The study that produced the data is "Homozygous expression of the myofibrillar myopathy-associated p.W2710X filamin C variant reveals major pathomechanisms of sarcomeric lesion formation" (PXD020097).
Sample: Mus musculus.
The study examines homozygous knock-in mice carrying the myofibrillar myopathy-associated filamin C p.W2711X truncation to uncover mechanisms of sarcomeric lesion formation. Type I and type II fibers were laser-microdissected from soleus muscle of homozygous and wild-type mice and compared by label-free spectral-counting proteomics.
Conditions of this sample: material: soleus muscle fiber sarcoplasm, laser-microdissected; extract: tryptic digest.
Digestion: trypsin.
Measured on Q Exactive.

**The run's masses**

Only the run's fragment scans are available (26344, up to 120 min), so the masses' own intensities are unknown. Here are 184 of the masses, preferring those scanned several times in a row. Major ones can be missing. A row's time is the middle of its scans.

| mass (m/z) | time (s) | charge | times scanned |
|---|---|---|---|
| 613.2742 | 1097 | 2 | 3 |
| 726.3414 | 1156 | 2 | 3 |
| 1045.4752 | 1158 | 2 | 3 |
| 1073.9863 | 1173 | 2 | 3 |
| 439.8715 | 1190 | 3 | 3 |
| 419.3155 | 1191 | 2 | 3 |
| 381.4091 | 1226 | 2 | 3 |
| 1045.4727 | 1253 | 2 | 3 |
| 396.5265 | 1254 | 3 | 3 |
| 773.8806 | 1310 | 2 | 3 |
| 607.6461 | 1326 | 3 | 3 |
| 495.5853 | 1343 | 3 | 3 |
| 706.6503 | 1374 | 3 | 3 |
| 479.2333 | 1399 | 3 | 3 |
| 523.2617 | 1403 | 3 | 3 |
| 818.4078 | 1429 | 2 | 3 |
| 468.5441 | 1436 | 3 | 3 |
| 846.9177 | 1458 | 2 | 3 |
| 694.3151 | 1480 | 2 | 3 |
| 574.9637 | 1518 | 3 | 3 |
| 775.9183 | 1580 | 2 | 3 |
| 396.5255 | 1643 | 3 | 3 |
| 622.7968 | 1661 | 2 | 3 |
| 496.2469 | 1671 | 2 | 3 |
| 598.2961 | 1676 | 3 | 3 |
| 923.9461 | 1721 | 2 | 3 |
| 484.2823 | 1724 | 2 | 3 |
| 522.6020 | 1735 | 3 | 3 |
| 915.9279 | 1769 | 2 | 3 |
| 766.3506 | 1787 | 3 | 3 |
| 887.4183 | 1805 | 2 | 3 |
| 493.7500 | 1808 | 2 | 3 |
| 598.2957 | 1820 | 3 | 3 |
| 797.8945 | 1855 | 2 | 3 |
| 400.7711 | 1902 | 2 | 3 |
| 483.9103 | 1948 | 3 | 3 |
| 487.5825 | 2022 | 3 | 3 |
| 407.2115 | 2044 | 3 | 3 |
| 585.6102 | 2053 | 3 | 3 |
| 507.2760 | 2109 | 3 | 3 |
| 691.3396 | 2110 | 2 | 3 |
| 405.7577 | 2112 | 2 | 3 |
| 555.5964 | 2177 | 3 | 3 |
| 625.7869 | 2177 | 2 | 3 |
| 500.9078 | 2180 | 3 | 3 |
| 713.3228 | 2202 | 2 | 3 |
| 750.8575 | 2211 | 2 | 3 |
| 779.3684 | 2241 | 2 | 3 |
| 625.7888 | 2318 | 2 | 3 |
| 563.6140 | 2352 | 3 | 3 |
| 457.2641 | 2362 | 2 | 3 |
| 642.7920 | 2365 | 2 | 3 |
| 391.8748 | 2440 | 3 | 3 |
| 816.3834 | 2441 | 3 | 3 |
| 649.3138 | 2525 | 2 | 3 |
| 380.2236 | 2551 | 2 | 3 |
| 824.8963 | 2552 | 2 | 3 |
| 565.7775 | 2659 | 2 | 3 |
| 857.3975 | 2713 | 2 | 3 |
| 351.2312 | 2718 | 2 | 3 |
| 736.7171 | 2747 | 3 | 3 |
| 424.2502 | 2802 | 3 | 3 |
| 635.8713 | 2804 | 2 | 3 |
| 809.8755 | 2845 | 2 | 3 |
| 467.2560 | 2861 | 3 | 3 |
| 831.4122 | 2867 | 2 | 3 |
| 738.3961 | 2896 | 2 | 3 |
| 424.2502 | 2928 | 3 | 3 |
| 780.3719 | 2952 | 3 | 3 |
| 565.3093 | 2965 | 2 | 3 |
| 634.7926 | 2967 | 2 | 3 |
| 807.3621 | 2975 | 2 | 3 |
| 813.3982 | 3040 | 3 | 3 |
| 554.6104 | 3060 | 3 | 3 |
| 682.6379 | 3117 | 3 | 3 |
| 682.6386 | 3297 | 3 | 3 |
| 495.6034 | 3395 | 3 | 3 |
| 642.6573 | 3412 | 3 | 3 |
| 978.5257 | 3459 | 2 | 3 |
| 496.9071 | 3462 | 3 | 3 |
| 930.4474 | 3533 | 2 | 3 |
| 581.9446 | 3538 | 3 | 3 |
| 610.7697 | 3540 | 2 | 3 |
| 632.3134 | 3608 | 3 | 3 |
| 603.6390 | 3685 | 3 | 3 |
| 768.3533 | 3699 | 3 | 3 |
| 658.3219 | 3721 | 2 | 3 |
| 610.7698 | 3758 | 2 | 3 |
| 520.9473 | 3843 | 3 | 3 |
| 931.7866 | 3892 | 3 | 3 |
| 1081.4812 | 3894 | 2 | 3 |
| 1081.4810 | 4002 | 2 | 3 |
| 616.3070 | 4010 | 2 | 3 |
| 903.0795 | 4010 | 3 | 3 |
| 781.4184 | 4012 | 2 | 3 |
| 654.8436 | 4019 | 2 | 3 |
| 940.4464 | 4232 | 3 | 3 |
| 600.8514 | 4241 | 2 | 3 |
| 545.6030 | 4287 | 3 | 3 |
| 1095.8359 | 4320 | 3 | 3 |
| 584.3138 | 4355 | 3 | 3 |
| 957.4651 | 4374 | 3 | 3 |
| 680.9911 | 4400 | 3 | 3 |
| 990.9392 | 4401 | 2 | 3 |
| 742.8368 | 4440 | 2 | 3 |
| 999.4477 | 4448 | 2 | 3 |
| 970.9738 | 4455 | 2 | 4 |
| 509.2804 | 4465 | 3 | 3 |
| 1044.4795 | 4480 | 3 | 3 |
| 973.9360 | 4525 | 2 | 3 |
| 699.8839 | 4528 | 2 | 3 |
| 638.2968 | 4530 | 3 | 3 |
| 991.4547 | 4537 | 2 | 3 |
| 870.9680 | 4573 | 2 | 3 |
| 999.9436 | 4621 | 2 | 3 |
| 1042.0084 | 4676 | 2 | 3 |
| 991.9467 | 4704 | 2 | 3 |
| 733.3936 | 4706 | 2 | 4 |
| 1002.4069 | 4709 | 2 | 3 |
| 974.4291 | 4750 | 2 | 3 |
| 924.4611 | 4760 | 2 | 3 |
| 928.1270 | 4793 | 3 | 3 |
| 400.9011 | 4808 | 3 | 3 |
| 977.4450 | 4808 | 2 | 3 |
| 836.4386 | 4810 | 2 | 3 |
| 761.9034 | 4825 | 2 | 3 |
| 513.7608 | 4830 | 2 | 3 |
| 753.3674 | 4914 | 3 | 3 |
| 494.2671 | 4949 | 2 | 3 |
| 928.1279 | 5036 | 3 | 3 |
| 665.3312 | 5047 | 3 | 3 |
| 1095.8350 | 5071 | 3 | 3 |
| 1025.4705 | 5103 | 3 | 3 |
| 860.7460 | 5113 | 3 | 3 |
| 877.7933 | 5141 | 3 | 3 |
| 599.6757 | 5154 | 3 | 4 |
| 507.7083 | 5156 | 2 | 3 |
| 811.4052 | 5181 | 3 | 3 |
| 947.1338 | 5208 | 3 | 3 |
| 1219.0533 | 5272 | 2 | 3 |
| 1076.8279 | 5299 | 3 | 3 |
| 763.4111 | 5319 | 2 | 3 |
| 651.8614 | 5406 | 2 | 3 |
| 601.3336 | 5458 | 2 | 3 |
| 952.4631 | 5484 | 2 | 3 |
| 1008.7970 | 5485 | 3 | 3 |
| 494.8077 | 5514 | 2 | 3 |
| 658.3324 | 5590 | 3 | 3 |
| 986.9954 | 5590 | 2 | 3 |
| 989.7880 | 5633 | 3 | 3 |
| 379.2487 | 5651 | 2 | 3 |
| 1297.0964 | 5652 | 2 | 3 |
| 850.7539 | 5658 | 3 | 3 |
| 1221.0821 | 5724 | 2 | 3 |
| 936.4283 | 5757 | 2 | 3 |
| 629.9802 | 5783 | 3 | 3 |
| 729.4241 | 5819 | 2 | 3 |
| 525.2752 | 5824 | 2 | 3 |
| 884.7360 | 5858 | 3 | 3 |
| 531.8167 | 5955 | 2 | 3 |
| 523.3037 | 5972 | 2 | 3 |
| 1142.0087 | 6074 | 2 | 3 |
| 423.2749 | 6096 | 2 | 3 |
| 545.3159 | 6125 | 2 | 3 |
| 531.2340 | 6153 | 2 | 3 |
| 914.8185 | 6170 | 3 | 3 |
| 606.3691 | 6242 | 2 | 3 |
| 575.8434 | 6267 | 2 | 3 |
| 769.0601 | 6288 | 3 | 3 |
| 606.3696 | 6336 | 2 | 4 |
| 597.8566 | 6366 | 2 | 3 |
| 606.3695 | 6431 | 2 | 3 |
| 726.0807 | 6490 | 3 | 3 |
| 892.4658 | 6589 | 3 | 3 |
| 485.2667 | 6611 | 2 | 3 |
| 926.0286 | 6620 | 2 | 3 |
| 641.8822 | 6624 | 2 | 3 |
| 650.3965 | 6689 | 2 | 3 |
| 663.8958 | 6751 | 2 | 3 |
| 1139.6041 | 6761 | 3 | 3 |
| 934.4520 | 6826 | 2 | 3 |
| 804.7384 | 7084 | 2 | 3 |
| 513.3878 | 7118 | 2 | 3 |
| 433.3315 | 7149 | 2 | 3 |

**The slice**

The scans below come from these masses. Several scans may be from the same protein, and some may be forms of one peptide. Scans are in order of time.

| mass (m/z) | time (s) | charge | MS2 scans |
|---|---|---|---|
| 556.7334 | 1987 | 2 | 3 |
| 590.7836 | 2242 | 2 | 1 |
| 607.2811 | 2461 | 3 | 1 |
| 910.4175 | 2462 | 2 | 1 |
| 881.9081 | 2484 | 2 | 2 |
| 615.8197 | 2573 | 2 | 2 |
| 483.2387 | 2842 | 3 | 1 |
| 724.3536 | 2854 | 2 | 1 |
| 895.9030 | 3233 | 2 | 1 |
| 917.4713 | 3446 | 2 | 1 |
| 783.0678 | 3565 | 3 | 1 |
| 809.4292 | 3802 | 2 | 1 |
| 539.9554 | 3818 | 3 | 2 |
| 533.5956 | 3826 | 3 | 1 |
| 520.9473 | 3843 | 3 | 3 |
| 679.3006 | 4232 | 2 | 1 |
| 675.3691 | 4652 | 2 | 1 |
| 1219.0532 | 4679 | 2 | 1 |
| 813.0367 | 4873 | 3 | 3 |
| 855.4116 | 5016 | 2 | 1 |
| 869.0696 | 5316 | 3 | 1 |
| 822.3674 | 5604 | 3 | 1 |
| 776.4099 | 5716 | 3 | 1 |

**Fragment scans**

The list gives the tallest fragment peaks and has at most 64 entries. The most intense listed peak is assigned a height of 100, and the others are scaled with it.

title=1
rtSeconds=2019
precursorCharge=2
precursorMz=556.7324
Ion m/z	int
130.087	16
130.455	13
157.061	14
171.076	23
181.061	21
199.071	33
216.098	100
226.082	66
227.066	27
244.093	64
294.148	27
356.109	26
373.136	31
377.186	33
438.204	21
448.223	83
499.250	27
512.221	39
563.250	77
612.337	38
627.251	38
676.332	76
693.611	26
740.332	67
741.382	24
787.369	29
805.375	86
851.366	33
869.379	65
Fragment assignments: 294.148 (y2 +M[+15.9949]K) | 512.221 (y4 +AM[+15.9949]) | 627.251 (y5 +D) | 740.332 (y6 +L) | 869.379 (y7 +E) | 244.093 (b2 +NE) | 373.136 (b3 +E) | 130.087 (y1-17) | 377.186 (y3-64) | 448.223 (y4-64) | 563.250 (y5-64) | 676.332 (y6-64) | 805.375 (y7-64) | 851.366 (y7-18) | 226.082 (b2-18) | 227.066 (b2-17) | 356.109 (b3-17) | 216.098 (a2)
Peptide: NEELDAM[+15.9949]M[+15.9949]K (prob. 0.99)

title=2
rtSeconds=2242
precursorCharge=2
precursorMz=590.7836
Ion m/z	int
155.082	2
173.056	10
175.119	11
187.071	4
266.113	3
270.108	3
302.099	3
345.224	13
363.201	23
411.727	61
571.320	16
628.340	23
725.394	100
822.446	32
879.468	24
Fragment assignments: 175.119 (y1 +R) | 345.224 (y3 +GL) | 571.320 (y5 +PE) | 628.340 (y6 +G) | 725.394 (y7 +P) | 363.201 (y7^2+) | 822.446 (y8 +P) | 411.727 (y8^2+) | 879.468 (y9 +G) | 173.056 (b2 +GD) | 302.099 (b3 +E) | 155.082 (internal GP) | 187.071 (internal EG)
Peptide: GDEGPPGPEGLR (prob. 0.99)

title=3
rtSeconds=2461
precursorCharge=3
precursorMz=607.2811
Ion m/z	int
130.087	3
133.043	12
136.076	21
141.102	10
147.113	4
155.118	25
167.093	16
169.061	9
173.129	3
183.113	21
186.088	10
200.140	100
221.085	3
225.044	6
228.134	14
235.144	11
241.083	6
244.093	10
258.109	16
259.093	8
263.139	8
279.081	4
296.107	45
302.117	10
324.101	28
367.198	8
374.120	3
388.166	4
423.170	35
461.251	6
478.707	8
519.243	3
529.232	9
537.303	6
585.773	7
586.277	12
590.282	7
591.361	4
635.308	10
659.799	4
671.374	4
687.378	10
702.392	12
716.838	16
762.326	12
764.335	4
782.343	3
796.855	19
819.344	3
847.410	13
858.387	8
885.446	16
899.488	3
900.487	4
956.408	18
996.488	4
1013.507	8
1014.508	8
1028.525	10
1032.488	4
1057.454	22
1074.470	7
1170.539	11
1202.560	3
Fragment assignments: 519.243 (y4) | 590.282 (y5 +A) | 762.326 (y7 +GD) | 956.408 (y8 +H[+57.0215]) | 478.707 (y8^2+) | 1057.454 (y9 +T) | 529.232 (y9^2+) | 1170.539 (y10 +I) | 585.773 (y10^2+) | 635.308 (y11^2+ +V) | 716.838 (y12^2+ +Y) | 796.855 (y13^2+ +C[+57.0215]) | 228.134 (b2 +NI) | 388.166 (b3 +C[+57.0215]) | 258.109 (y2-18) | 259.093 (y2-17) | 374.120 (y3-17) | 847.410 (b7-17) | 200.140 (a2) | 235.144 (internal YV-28) | 244.093 (internal DQ) | 263.139 (internal YV) | 296.107 (internal C[+57.0215]Y-28) | 324.101 (internal C[+57.0215]Y) | 423.170 (internal C[+57.0215]YV) | 133.043 (imm C(cam)) | 136.076 (imm Y)
Peptide: NIC[+57.0215]YVITH[+57.0215]GDAKDQE (prob. 0.75); alternatively NIC[+57.0215]YVITHGD[+57.0215]AKDQE (prob. 0.15)
Same sequence; the site is what is uncertain.

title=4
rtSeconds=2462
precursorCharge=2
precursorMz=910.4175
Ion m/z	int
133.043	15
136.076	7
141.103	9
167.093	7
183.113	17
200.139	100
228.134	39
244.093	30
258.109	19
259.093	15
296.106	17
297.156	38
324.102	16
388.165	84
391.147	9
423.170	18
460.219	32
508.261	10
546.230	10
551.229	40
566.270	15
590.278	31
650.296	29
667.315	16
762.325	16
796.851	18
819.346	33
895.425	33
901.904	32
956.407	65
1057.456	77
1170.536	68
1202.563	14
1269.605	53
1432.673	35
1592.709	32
Fragment assignments: 391.147 (y3 +DQE) | 590.278 (y5 +AK) | 762.325 (y7 +GD) | 956.407 (y8 +H[+57.0215]) | 1057.456 (y9 +T) | 1170.536 (y10 +I) | 1269.605 (y11 +V) | 1432.673 (y12 +Y) | 1592.709 (y13 +C[+57.0215]) | 796.851 (y13^2+) | 228.134 (b2 +NI) | 388.165 (b3 +C[+57.0215]) | 551.229 (b4 +Y) | 650.296 (b5 +V) | 258.109 (y2-18) | 259.093 (y2-17) | 200.139 (a2) | 901.904 (prec-17^2+) | 244.093 (internal DQ) | 296.106 (internal C[+57.0215]Y-28) | 324.102 (internal C[+57.0215]Y) | 423.170 (internal C[+57.0215]YV) | 133.043 (imm C(cam)) | 136.076 (imm Y)
Peptide: NIC[+57.0215]YVITH[+57.0215]GDAKDQE (prob. 0.50); alternatively NIC[+57.0215]YVITHGD[+57.0215]AKDQE (prob. 0.25); alternatively anything else (prob. 0.25)
Same sequence; the site is what is uncertain.

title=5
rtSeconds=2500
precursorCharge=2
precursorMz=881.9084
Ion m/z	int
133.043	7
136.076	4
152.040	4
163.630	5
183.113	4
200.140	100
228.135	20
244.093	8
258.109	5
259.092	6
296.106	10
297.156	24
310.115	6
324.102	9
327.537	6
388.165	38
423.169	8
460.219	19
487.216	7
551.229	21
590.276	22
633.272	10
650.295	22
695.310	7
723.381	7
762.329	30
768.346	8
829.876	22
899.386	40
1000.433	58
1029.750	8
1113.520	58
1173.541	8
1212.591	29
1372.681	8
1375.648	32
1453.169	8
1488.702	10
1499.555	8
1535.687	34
Fragment assignments: 590.276 (y5) | 762.329 (y7 +GD) | 899.386 (y8 +H) | 1000.433 (y9 +T) | 1113.520 (y10 +I) | 1212.591 (y11 +V) | 1375.648 (y12 +Y) | 1535.687 (y13 +C[+57.0215]) | 768.346 (y13^2+) | 228.135 (b2 +NI) | 388.165 (b3 +C[+57.0215]) | 551.229 (b4 +Y) | 650.295 (b5 +V) | 1173.541 (b10) | 1372.681 (b12 +AK) | 258.109 (y2-18) | 259.092 (y2-17) | 633.272 (b5-17) | 200.140 (a2) | 244.093 (internal DQ) | 296.106 (internal C[+57.0215]Y-28) | 310.115 (internal HGD) | 324.102 (internal C[+57.0215]Y) | 423.169 (internal C[+57.0215]YV) | 133.043 (imm C(cam)) | 136.076 (imm Y)
Peptide: NIC[+57.0215]YVITHGDAKDQE (prob. 0.99)

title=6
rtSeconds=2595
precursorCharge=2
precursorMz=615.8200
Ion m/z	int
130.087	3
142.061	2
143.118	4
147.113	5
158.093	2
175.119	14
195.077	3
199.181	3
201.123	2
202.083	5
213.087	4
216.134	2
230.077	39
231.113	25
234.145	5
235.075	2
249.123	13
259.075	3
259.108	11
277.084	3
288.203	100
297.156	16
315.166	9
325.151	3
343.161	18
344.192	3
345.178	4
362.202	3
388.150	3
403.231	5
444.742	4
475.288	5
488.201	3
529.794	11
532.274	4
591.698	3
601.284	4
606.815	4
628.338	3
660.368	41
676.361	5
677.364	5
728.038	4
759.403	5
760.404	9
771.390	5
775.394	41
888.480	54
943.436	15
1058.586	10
Fragment assignments: 175.119 (y1 +R) | 288.203 (y2 +L) | 403.231 (y3 +D) | 532.274 (y4 +E) | 660.368 (y5 +K) | 775.394 (y6 +D) | 888.480 (y7 +I) | 444.742 (y7^2+) | 1058.586 (y9 +GI) | 529.794 (y9^2+) | 230.077 (b2 +[+57.0215]-DG) | 343.161 (b3 +I) | 943.436 (b8) | 158.093 (y1-17) | 325.151 (b3-18) | 202.083 (a2) | 315.166 (a3) | 606.815 (prec-18^2+) | 488.201 (internal DKED)
Peptide: [+57.0215]-DGIIDKEDLR (prob. 0.65); alternatively D[+57.0215]GIIDKEDLR (prob. 0.25)
Same sequence; the site is what is uncertain.

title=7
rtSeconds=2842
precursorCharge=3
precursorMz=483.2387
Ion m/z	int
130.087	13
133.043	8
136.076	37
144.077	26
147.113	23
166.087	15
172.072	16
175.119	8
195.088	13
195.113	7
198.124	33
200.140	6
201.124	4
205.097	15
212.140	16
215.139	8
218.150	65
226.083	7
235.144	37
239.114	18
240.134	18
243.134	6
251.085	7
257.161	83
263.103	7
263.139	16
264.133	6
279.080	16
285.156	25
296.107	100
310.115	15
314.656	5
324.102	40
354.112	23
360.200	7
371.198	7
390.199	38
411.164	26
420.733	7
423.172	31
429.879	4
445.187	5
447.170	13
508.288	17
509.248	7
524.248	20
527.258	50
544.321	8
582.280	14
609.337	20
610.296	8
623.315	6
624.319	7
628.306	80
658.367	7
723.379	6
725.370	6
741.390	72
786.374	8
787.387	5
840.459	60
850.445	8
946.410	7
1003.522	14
Fragment assignments: 147.113 (y1 +K) | 218.150 (y2 +A) | 390.199 (y4 +GD) | 527.258 (y5 +H) | 264.133 (y5^2+) | 628.306 (y6 +T) | 314.656 (y6^2+) | 741.390 (y7 +I) | 371.198 (y7^2+) | 840.459 (y8 +V) | 420.733 (y8^2+) | 1003.522 (y9 +Y) | 582.280 (y10^2+ +C[+57.0215]) | 172.072 (b1 +[+57.0215]-N) | 285.156 (b2 +I) | 445.187 (b3 +C[+57.0215]) | 130.087 (y1-17) | 200.140 (y2-18) | 201.124 (y2-17) | 509.248 (y5-18) | 610.296 (y6-18) | 723.379 (y7-18) | 144.077 (a1) | 257.161 (a2) | 195.088 (internal HG) | 215.139 (internal IT) | 235.144 (internal YV-28) | 239.114 (internal TH) | 263.139 (internal YV) | 296.107 (internal C[+57.0215]Y-28) | 310.115 (internal HGD) | 324.102 (internal C[+57.0215]Y) | 411.164 (internal THGD) | 423.172 (internal C[+57.0215]YV) | 133.043 (imm C(cam)) | 136.076 (imm Y)
Peptide: [+57.0215]-NIC[+57.0215]YVITHGDAK (prob. 0.90)

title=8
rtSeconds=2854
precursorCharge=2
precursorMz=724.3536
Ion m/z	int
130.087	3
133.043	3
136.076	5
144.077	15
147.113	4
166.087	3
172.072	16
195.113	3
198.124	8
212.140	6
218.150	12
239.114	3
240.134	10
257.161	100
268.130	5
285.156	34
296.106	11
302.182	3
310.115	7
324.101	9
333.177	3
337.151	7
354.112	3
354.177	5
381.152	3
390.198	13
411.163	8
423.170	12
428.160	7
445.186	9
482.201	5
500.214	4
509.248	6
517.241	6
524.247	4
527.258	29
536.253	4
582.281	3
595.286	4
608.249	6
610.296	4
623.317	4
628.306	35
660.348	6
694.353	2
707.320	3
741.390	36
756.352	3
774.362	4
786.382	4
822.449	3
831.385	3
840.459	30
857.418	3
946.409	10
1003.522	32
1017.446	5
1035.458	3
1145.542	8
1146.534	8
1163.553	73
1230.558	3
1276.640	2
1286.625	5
Same neutral mass as scan 7, at another charge and at about the same time. The peaks in common include scan 7's y2, y4, y5, y6, y7, y8, y9 and y10^2+.
Fragment assignments: 147.113 (y1 +K) | 218.150 (y2 +A) | 333.177 (y3 +D) | 390.198 (y4 +G) | 527.258 (y5 +H) | 628.306 (y6 +T) | 741.390 (y7 +I) | 840.459 (y8 +V) | 1003.522 (y9 +Y) | 1163.553 (y10 +C[+57.0215]) | 582.281 (y10^2+) | 1276.640 (y11 +I) | 172.072 (b1 +[+57.0215]-N) | 285.156 (b2 +I) | 445.186 (b3 +C[+57.0215]) | 608.249 (b4 +Y) | 707.320 (b5 +V) | 1230.558 (b10) | 130.087 (y1-17) | 509.248 (y5-18) | 610.296 (y6-18) | 822.449 (y8-18) | 1145.542 (y10-18) | 1146.534 (y10-17) | 268.130 (b2-17) | 428.160 (b3-17) | 144.077 (a1) | 257.161 (a2) | 239.114 (internal TH) | 296.106 (internal C[+57.0215]Y-28) | 310.115 (internal HGD) | 324.101 (internal C[+57.0215]Y) | 381.152 (internal HGDA) | 411.163 (internal THGD) | 423.170 (internal C[+57.0215]YV) | 536.253 (internal IC[+57.0215]YV) | 133.043 (imm C(cam)) | 136.076 (imm Y)
Peptide: [+57.0215]-NIC[+57.0215]YVITHGDAK (prob. 0.80); alternatively anything else (prob. 0.20)

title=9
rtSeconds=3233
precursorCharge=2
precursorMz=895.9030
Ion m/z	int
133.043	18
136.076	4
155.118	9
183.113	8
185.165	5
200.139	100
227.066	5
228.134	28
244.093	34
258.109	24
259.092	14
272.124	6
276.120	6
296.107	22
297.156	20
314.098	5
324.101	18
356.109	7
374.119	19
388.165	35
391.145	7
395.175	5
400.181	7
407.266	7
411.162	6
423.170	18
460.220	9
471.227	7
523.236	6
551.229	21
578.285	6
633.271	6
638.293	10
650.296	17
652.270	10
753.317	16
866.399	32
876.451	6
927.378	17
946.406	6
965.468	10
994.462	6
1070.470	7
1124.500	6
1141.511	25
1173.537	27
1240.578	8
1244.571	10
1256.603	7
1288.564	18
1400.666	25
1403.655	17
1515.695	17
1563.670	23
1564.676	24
Compared with scan 5, this peptide measures about 27.99 Da heavier. The peaks in common include scan 5's b2, b3, b4, b5 and b10. Moved by the same mass: that scan's b12 to 1400.666, y8 to 927.378, y10 to 1141.511, y11 to 1240.578, y12 to 1403.655.
Fragment assignments: 276.120 (y2 +QE) | 391.145 (y3 +D) | 927.378 (y8) | 1141.511 (y10 +IT) | 1240.578 (y11 +V) | 1403.655 (y12 +Y) | 1563.670 (y13 +C[+57.0215]) | 228.134 (b2 +NI) | 388.165 (b3 +C[+57.0215]) | 551.229 (b4 +Y) | 650.296 (b5 +V) | 1173.537 (b10) | 1244.571 (b11 +A) | 1400.666 (b12 +K[+27.9949]) | 1515.695 (b13 +D) | 258.109 (y2-18) | 259.092 (y2-17) | 374.119 (y3-17) | 1124.500 (y10-17) | 633.271 (b5-17) | 200.139 (a2) | 523.236 (a4) | 244.093 (internal DQ) | 272.124 (internal K[+27.9949]D) | 296.107 (internal C[+57.0215]Y-28) | 324.101 (internal C[+57.0215]Y) | 400.181 (internal K[+27.9949]DQ) | 411.162 (internal THGD) | 423.170 (internal C[+57.0215]YV) | 133.043 (imm C(cam)) | 136.076 (imm Y) | 1564.676 (y13 iso1)
Peptide: NIC[+57.0215]YVITHGDAK[+27.9949]DQE (prob. 0.90)

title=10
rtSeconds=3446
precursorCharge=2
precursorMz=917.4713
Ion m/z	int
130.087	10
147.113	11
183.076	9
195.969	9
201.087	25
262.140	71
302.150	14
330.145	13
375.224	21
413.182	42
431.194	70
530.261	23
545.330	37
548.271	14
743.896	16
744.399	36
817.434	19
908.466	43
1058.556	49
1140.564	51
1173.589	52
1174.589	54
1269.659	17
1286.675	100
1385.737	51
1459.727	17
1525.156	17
Fragment assignments: 147.113 (y1 +K) | 262.140 (y2 +D) | 375.224 (y3 +I) | 545.330 (y5 +GI) | 1058.556 (y9) | 1173.589 (y10 +D) | 1286.675 (y11 +I) | 1385.737 (y12 +V) | 743.896 (y13^2+ +T) | 817.434 (y14^2+ +F) | 201.087 (b2 +EA) | 548.271 (b5 +FTV) | 1174.589 (b10) | 1459.727 (b13 +DGI) | 130.087 (y1-17) | 1269.659 (y11-17) | 183.076 (b2-18) | 330.145 (b3-18) | 431.194 (b4-18) | 530.261 (b5-18) | 908.466 (prec-18^2+)
Peptide: EAFTVIDQNRDGIIDK (prob. 0.99)

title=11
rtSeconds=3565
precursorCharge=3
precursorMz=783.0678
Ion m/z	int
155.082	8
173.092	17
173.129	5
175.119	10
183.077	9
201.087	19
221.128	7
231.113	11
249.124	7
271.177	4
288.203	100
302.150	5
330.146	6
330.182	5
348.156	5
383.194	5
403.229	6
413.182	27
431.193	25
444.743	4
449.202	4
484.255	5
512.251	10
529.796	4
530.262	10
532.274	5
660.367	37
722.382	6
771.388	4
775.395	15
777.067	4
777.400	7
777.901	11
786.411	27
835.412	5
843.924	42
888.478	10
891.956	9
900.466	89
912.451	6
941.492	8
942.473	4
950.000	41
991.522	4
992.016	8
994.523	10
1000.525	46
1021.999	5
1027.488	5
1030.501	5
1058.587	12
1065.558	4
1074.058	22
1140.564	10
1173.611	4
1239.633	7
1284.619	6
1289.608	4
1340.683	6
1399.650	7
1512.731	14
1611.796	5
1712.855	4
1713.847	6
Against scan 10, this peptide measures about 513.25 Da heavier. The peaks in common include scan 10's b2. Shifted by that mass, divided by the ion's charge: scan 10's y1 to 660.367 (y5 here), y2 to 775.395 (y6 here), y3 to 888.478 (y7 here), y5 to 1058.587 (y9 here), y13^2+ to 1000.525 (y17^2+ here).
Fragment assignments: 175.119 (y1 +R) | 288.203 (y2 +L) | 403.229 (y3 +D) | 532.274 (y4 +E) | 660.367 (y5 +K) | 775.395 (y6 +D) | 888.478 (y7 +I) | 444.743 (y7^2+) | 1058.587 (y9 +GI) | 529.796 (y9^2+) | 1173.611 (y10 +D) | 722.382 (y12^2+ +NR) | 786.411 (y13^2+ +Q) | 843.924 (y14^2+ +D) | 900.466 (y15^2+ +I) | 950.000 (y16^2+ +V) | 1000.525 (y17^2+ +T) | 1074.058 (y18^2+ +F) | 201.087 (b2 +EA) | 348.156 (b3 +F) | 449.202 (b4 +T) | 1289.608 (b11) | 1030.501 (b18^2+) | 271.177 (y2-17) | 891.956 (y15-17^2+) | 941.492 (y16-17^2+) | 991.522 (y17-18^2+) | 992.016 (y17-17^2+) | 183.077 (b2-18) | 330.146 (b3-18) | 431.193 (b4-18) | 530.262 (b5-18) | 777.901 (b14-18^2+) | 835.412 (b15-18^2+) | 173.092 (a2) | 777.067 (prec-18^3+) | 777.400 (prec-17^3+) | 221.128 (internal FT-28) | 231.113 (internal FT-18) | 249.124 (internal FT)
Peptide: EAFTVIDQNRDGIIDKEDLR (prob. 0.99)

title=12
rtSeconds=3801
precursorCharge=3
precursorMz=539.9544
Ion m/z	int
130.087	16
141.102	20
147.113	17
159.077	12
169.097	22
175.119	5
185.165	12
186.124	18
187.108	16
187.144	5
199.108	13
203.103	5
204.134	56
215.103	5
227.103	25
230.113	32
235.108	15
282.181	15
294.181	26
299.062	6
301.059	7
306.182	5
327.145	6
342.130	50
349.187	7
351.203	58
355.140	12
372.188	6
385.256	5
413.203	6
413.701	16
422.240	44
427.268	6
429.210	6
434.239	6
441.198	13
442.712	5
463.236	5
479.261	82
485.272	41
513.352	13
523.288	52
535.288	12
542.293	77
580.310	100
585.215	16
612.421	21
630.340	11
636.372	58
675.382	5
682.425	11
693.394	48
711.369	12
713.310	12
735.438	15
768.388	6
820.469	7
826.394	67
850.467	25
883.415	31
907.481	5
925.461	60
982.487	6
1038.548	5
Fragment assignments: nothing assigned
Peptide: no reliable match

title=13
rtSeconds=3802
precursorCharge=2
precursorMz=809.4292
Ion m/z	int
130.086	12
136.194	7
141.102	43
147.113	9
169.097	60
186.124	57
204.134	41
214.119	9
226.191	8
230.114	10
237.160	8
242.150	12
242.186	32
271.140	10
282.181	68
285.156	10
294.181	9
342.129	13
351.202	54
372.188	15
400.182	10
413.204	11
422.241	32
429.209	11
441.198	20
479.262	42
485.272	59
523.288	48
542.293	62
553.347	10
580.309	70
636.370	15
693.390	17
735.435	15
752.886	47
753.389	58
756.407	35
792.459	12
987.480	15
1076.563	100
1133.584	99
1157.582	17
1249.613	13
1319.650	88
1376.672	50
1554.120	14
Fragment assignments: 204.134 (y1 +K[+57.0215]) | 351.202 (y2 +F) | 422.241 (y3 +A) | 479.262 (y4 +G) | 580.309 (y5 +T) | 693.390 (y6 +I) | 792.459 (y7 +V) | 1133.584 (y10 +PED) | 1319.650 (y12 +AD) | 1376.672 (y13 +G) | 752.886 (y14^2+ +K) | 242.186 (b2 +LK) | 485.272 (b5 +GAD) | 186.124 (y1-18) | 282.181 (b3-17) | 230.114 (internal TGA) | 342.129 (internal DPE) | 372.188 (internal KGAD) | 441.198 (internal PEDV) | 753.389 (y14^2+ iso1)
Peptide: LKGADPEDVITGAFK[+57.0215] (prob. 0.75); alternatively anything else (prob. 0.25)

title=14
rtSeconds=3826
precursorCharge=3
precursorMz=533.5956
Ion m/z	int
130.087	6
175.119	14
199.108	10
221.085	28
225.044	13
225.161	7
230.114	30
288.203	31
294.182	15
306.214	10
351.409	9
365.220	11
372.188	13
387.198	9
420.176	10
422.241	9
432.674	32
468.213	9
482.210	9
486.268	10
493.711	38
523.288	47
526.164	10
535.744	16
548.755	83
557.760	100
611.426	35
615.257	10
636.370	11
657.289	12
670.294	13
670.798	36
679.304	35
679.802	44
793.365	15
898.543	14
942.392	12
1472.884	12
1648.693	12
Fragment assignments: 294.182 (y2 +FK) | 365.220 (y3 +A) | 422.241 (y4 +G) | 523.288 (y5 +T) | 636.370 (y6 +I) | 557.760 (y10^2+) | 679.304 (y13^2+ +GAD) | 432.674 (b8^2+) | 482.210 (b9^2+ +V) | 130.087 (y1-17) | 548.755 (y10-18^2+) | 670.294 (y13-18^2+) | 225.161 (b2-17) | 230.114 (internal TGA) | 372.188 (internal KGAD) | 679.802 (y13^2+ iso1)
Peptide: LKGADPEDVITGAFK, carrying a calcium ion in place of two protons (+37.947 Da) at an undetermined site (prob. 0.90)

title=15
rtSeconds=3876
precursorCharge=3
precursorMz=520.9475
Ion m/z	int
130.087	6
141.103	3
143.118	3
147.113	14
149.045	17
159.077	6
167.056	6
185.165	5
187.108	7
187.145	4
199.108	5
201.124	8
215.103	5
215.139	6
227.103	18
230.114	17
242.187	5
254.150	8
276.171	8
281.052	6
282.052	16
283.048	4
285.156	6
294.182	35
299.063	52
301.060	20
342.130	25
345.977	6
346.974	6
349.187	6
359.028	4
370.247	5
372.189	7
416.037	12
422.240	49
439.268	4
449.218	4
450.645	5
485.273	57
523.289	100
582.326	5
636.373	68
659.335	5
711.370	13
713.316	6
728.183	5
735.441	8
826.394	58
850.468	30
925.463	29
Relative to scan 14, this peptide measures about 37.94 Da lighter. Shared peaks include that scan's y2, y4, y5 and y6.
Fragment assignments: 147.113 (y1 +K) | 294.182 (y2 +F) | 422.240 (y4 +GA) | 523.289 (y5 +T) | 636.373 (y6 +I) | 735.441 (y7 +V) | 850.468 (y8 +D) | 242.187 (b2 +LK) | 370.247 (b4 +GA) | 485.273 (b5 +D) | 582.326 (b6 +P) | 711.370 (b7 +E) | 826.394 (b8 +D) | 925.463 (b9 +V) | 130.087 (y1-17) | 276.171 (y2-18) | 141.103 (b3-18^2+) | 159.077 (internal TG) | 187.108 (internal DV-28) | 187.145 (internal IT-28) | 199.108 (internal PE-28) | 215.103 (internal DV) | 215.139 (internal IT) | 227.103 (internal PE) | 230.114 (internal TGA) | 342.130 (internal DPE) | 372.189 (internal KGAD)
Peptide: LKGADPEDVITGAFK (prob. 0.99)

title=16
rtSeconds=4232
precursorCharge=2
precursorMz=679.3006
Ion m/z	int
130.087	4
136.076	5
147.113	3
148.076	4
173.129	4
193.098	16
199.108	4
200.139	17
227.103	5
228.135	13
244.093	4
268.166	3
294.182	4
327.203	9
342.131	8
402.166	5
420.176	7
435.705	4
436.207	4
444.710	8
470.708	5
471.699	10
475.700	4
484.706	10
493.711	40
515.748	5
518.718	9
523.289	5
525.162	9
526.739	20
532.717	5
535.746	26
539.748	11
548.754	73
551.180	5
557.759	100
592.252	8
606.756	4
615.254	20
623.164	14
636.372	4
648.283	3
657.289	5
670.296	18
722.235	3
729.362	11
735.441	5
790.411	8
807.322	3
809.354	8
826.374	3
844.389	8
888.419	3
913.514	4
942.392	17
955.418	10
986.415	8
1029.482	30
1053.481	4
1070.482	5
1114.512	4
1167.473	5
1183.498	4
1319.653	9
Compared with scan 14, this peptide measures about 241.18 Da lighter. Recurring here: that scan's y2, y5, y6 and y10^2+.
Fragment assignments: 147.113 (y1 +K) | 294.182 (y2 +F) | 523.289 (y5 +TGA) | 636.372 (y6 +I) | 735.441 (y7 +V) | 888.419 (y8 +D[+37.9469]) | 444.710 (y8^2+) | 1114.512 (y10 +PE) | 557.759 (y10^2+) | 244.093 (b3 +GAD) | 623.164 (b6 +PED[+37.9469]) | 722.235 (b7 +V) | 130.087 (y1-17) | 435.705 (y8-18^2+) | 548.754 (y10-18^2+) | 606.756 (y11-17^2+) | 670.296 (prec-18^2+) | 342.131 (internal DPE) | 436.207 (y8-18^2+ iso1)
Peptide: GADPEDVITGAFK, carrying a calcium ion in place of two protons (+37.947 Da) at an undetermined site (prob. 0.90)

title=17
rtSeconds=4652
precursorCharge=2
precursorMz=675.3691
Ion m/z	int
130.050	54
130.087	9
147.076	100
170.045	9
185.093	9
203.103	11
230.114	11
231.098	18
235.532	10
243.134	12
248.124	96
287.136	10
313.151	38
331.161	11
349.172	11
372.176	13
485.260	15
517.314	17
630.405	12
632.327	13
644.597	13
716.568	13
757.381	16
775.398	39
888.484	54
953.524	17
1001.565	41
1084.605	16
Fragment assignments: 147.076 (y1 +Q) | 248.124 (y2 +T) | 349.172 (y3 +T) | 517.314 (b4) | 775.398 (b6 +EE) | 888.484 (b7 +L) | 1001.565 (b8 +L) | 130.050 (y1-17) | 230.114 (y2-18) | 231.098 (y2-17) | 331.161 (y3-18) | 757.381 (b6-18) | 1084.605 (b9-18) | 185.093 (internal TT-18) | 203.103 (internal TT) | 243.134 (internal LE) | 372.176 (internal LEE) | 485.260 (internal LEEL)
Peptide: KQFLEELLTTQ (prob. 0.99)

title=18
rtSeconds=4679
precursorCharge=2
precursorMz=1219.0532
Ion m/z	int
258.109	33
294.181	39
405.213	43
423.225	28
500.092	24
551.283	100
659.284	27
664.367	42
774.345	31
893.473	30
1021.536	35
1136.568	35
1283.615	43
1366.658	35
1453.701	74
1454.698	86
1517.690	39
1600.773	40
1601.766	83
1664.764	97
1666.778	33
Fragment assignments: 294.181 (y2 +FK) | 423.225 (y3 +E) | 551.283 (y4 +Q) | 664.367 (y5 +I) | 893.473 (y7 +TQ) | 1021.536 (y8 +Q) | 1136.568 (y9 +D) | 1283.615 (y10 +F) | 1517.690 (y12 +SM[+15.9949]) | 1664.764 (y13 +F) | 405.213 (y3-18) | 1366.658 (y11-64) | 1453.701 (y12-64) | 1600.773 (y13-64) | 258.109 (internal QE) | 1454.698 (y12-64 iso1)
Peptide: AGAEGSSNVFSM[+15.9949]FDQTQIQEFK (prob. 0.90)

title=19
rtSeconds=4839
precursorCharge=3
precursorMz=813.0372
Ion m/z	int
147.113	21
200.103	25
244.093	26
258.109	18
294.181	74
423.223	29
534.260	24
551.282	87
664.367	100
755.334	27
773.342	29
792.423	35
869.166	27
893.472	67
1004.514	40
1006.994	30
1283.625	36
The same neutral mass as scan 18, at another charge, but 3 min later. Recurring here: that scan's y2, y3, y4, y5, y7 and y10.
Fragment assignments: 147.113 (y1 +K) | 294.181 (y2 +F) | 423.223 (y3 +E) | 551.282 (y4 +Q) | 664.367 (y5 +I) | 792.423 (y6 +Q) | 893.472 (y7 +T) | 1283.625 (y10 +FDQ) | 200.103 (b3 +AGA) | 773.342 (b9) | 534.260 (y4-17) | 755.334 (b9-18) | 244.093 (internal DQ) | 258.109 (internal QE)
Peptide: AGAEGSSNVFSM[+15.9949]FDQTQIQEFK (prob. 0.90)

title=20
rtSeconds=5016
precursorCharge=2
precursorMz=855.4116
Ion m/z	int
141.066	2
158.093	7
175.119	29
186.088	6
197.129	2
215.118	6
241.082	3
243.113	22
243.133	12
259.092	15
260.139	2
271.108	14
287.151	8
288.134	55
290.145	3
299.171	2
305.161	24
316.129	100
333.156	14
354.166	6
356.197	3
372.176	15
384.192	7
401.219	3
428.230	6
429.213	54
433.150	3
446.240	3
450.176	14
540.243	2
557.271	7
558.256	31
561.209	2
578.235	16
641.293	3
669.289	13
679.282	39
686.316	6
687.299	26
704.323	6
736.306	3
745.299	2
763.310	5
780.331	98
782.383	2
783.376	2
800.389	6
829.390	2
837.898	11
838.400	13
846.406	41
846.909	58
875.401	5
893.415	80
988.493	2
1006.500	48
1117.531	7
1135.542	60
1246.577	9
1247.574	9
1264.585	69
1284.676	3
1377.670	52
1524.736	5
Fragment assignments: nothing assigned
Peptide: no reliable match

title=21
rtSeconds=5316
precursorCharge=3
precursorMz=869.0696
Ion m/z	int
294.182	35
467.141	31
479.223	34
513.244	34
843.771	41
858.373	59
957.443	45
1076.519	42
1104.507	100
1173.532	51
Fragment assignments: 294.182 (y2 +FK) | 513.244 (b5) | 858.373 (b9) | 957.443 (b10 +V) | 479.223 (b10^2+) | 1104.507 (b11 +F) | 1173.532 (b12-18) | 1076.519 (a11)
Peptide: [+27.9949]-RAGAEGSSNVFSMFDQTQIQEFK (prob. 0.35); alternatively anything else (prob. 0.65)

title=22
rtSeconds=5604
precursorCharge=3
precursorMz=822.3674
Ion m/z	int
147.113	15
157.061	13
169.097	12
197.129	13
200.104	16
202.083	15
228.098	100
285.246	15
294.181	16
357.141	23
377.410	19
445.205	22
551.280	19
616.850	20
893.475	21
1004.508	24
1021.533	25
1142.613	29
Fragment assignments: 147.113 (y1 +K) | 294.181 (y2 +F) | 551.280 (y4 +QE) | 893.475 (y7 +TQI) | 1021.533 (y8 +Q) | 157.061 (b2 +[+27.9949]-AG) | 228.098 (b3 +A) | 357.141 (b4 +E) | 1004.508 (y8-17) | 200.104 (a3) | 202.083 (internal SN)
Peptide: [+27.9949]-AGAEGSSNVFSM[+15.9949]FDQTQIQEFK (prob. 0.40); alternatively anything else (prob. 0.60)

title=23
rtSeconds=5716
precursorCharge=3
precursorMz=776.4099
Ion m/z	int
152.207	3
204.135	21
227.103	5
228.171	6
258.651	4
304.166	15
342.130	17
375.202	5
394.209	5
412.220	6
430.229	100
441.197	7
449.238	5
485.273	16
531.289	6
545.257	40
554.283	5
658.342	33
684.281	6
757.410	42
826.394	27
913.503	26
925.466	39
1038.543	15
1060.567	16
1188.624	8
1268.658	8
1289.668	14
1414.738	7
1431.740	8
Relative to scan 15, this peptide measures about 766.39 Da heavier. Recurring here: scan 15's b5, b8 and b9. Moved by the same mass: that scan's y1 to 913.503 (y8 here), y2 to 1060.567 (y9 here), y4 to 1188.624 (y11 here), y5 to 1289.668 (y12 here).
Fragment assignments: 204.135 (y2 +GK) | 430.229 (y4 +PE) | 545.257 (y5 +D) | 658.342 (y6 +L) | 757.410 (y7 +V) | 913.503 (y8 +K[+27.9949]) | 1060.567 (y9 +F) | 1188.624 (y11 +GA) | 1289.668 (y12 +T) | 485.273 (b5) | 826.394 (b8 +PED) | 925.466 (b9 +V) | 1038.543 (b10 +I) | 1414.738 (b14) | 412.220 (y4-18) | 227.103 (internal PE) | 304.166 (internal FK[+27.9949]) | 342.130 (internal DPE) | 375.202 (internal AFK[+27.9949]) | 441.197 (internal PEDV) | 554.283 (internal PEDVI)
Peptide: LKGADPEDVITGAFK[+27.9949]VLDPEGK (prob. 0.90)

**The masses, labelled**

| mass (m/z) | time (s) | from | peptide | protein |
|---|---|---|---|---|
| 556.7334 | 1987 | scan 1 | NEELDAM[+15.9949]M[+15.9949]K | Myl11 |
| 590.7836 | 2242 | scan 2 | GDEGPPGPEGLR | Col6a1 |
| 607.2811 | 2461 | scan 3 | NIC[+57.0215]YVITH[+57.0215]GDAKDQE (site uncertain) | Myl11 |
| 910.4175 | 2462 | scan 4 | NIC[+57.0215]YVITH[+57.0215]GDAKDQE (only a guess) | Myl11, if the peptide is right |
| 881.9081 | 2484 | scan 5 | NIC[+57.0215]YVITHGDAKDQE | Myl11 |
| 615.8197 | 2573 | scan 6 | [+57.0215]-DGIIDKEDLR (site uncertain) | Myl11 |
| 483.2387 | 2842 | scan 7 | [+57.0215]-NIC[+57.0215]YVITHGDAK | Myl11 |
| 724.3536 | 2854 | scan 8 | [+57.0215]-NIC[+57.0215]YVITHGDAK (uncertain) | Myl11, if the peptide is right |
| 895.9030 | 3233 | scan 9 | NIC[+57.0215]YVITHGDAK[+27.9949]DQE | Myl11 |
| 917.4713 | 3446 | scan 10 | EAFTVIDQNRDGIIDK | Myl11 |
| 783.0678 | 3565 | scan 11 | EAFTVIDQNRDGIIDKEDLR | Myl11 |
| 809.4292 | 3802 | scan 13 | LKGADPEDVITGAFK[+57.0215] (uncertain) | Myl11, if the peptide is right |
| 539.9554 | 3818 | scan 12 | unlabelled | - |
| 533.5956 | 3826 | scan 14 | LKGADPEDVITGAFK + a calcium ion in place of two protons (+37.947 Da) (site open) | Myl11 |
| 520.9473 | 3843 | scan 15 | LKGADPEDVITGAFK | Myl11 |
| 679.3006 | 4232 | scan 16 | GADPEDVITGAFK plus a calcium ion in place of two protons (+37.947 Da), site not determined | Myl11 |
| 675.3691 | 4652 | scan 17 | KQFLEELLTTQ | Myl11 |
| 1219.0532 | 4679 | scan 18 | AGAEGSSNVFSM[+15.9949]FDQTQIQEFK | Myl11 |
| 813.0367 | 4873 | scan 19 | AGAEGSSNVFSM[+15.9949]FDQTQIQEFK | Myl11 |
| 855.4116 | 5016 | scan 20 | unlabelled | - |
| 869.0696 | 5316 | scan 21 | [+27.9949]-RAGAEGSSNVFSMFDQTQIQEFK (only a guess) | Myl11, if the peptide is right |
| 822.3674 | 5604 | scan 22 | [+27.9949]-AGAEGSSNVFSM[+15.9949]FDQTQIQEFK (only a guess) | Myl11, if the peptide is right |
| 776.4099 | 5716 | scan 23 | LKGADPEDVITGAFK[+27.9949]VLDPEGK | Myl11 |

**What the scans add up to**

- Scans 1, 3, 5, 6, 7, 9, 10, 11, 14, 15, 16, 17, 18, 19 and 23: 11 peptides of Myosin regulatory light chain 11 (Myl11, P97457). These scans cover residues 10-51, 64-72, 91-112, 117-127 and 155-169 of its 169 residues. Scans 4, 8, 13, 21 and 22 may belong here too.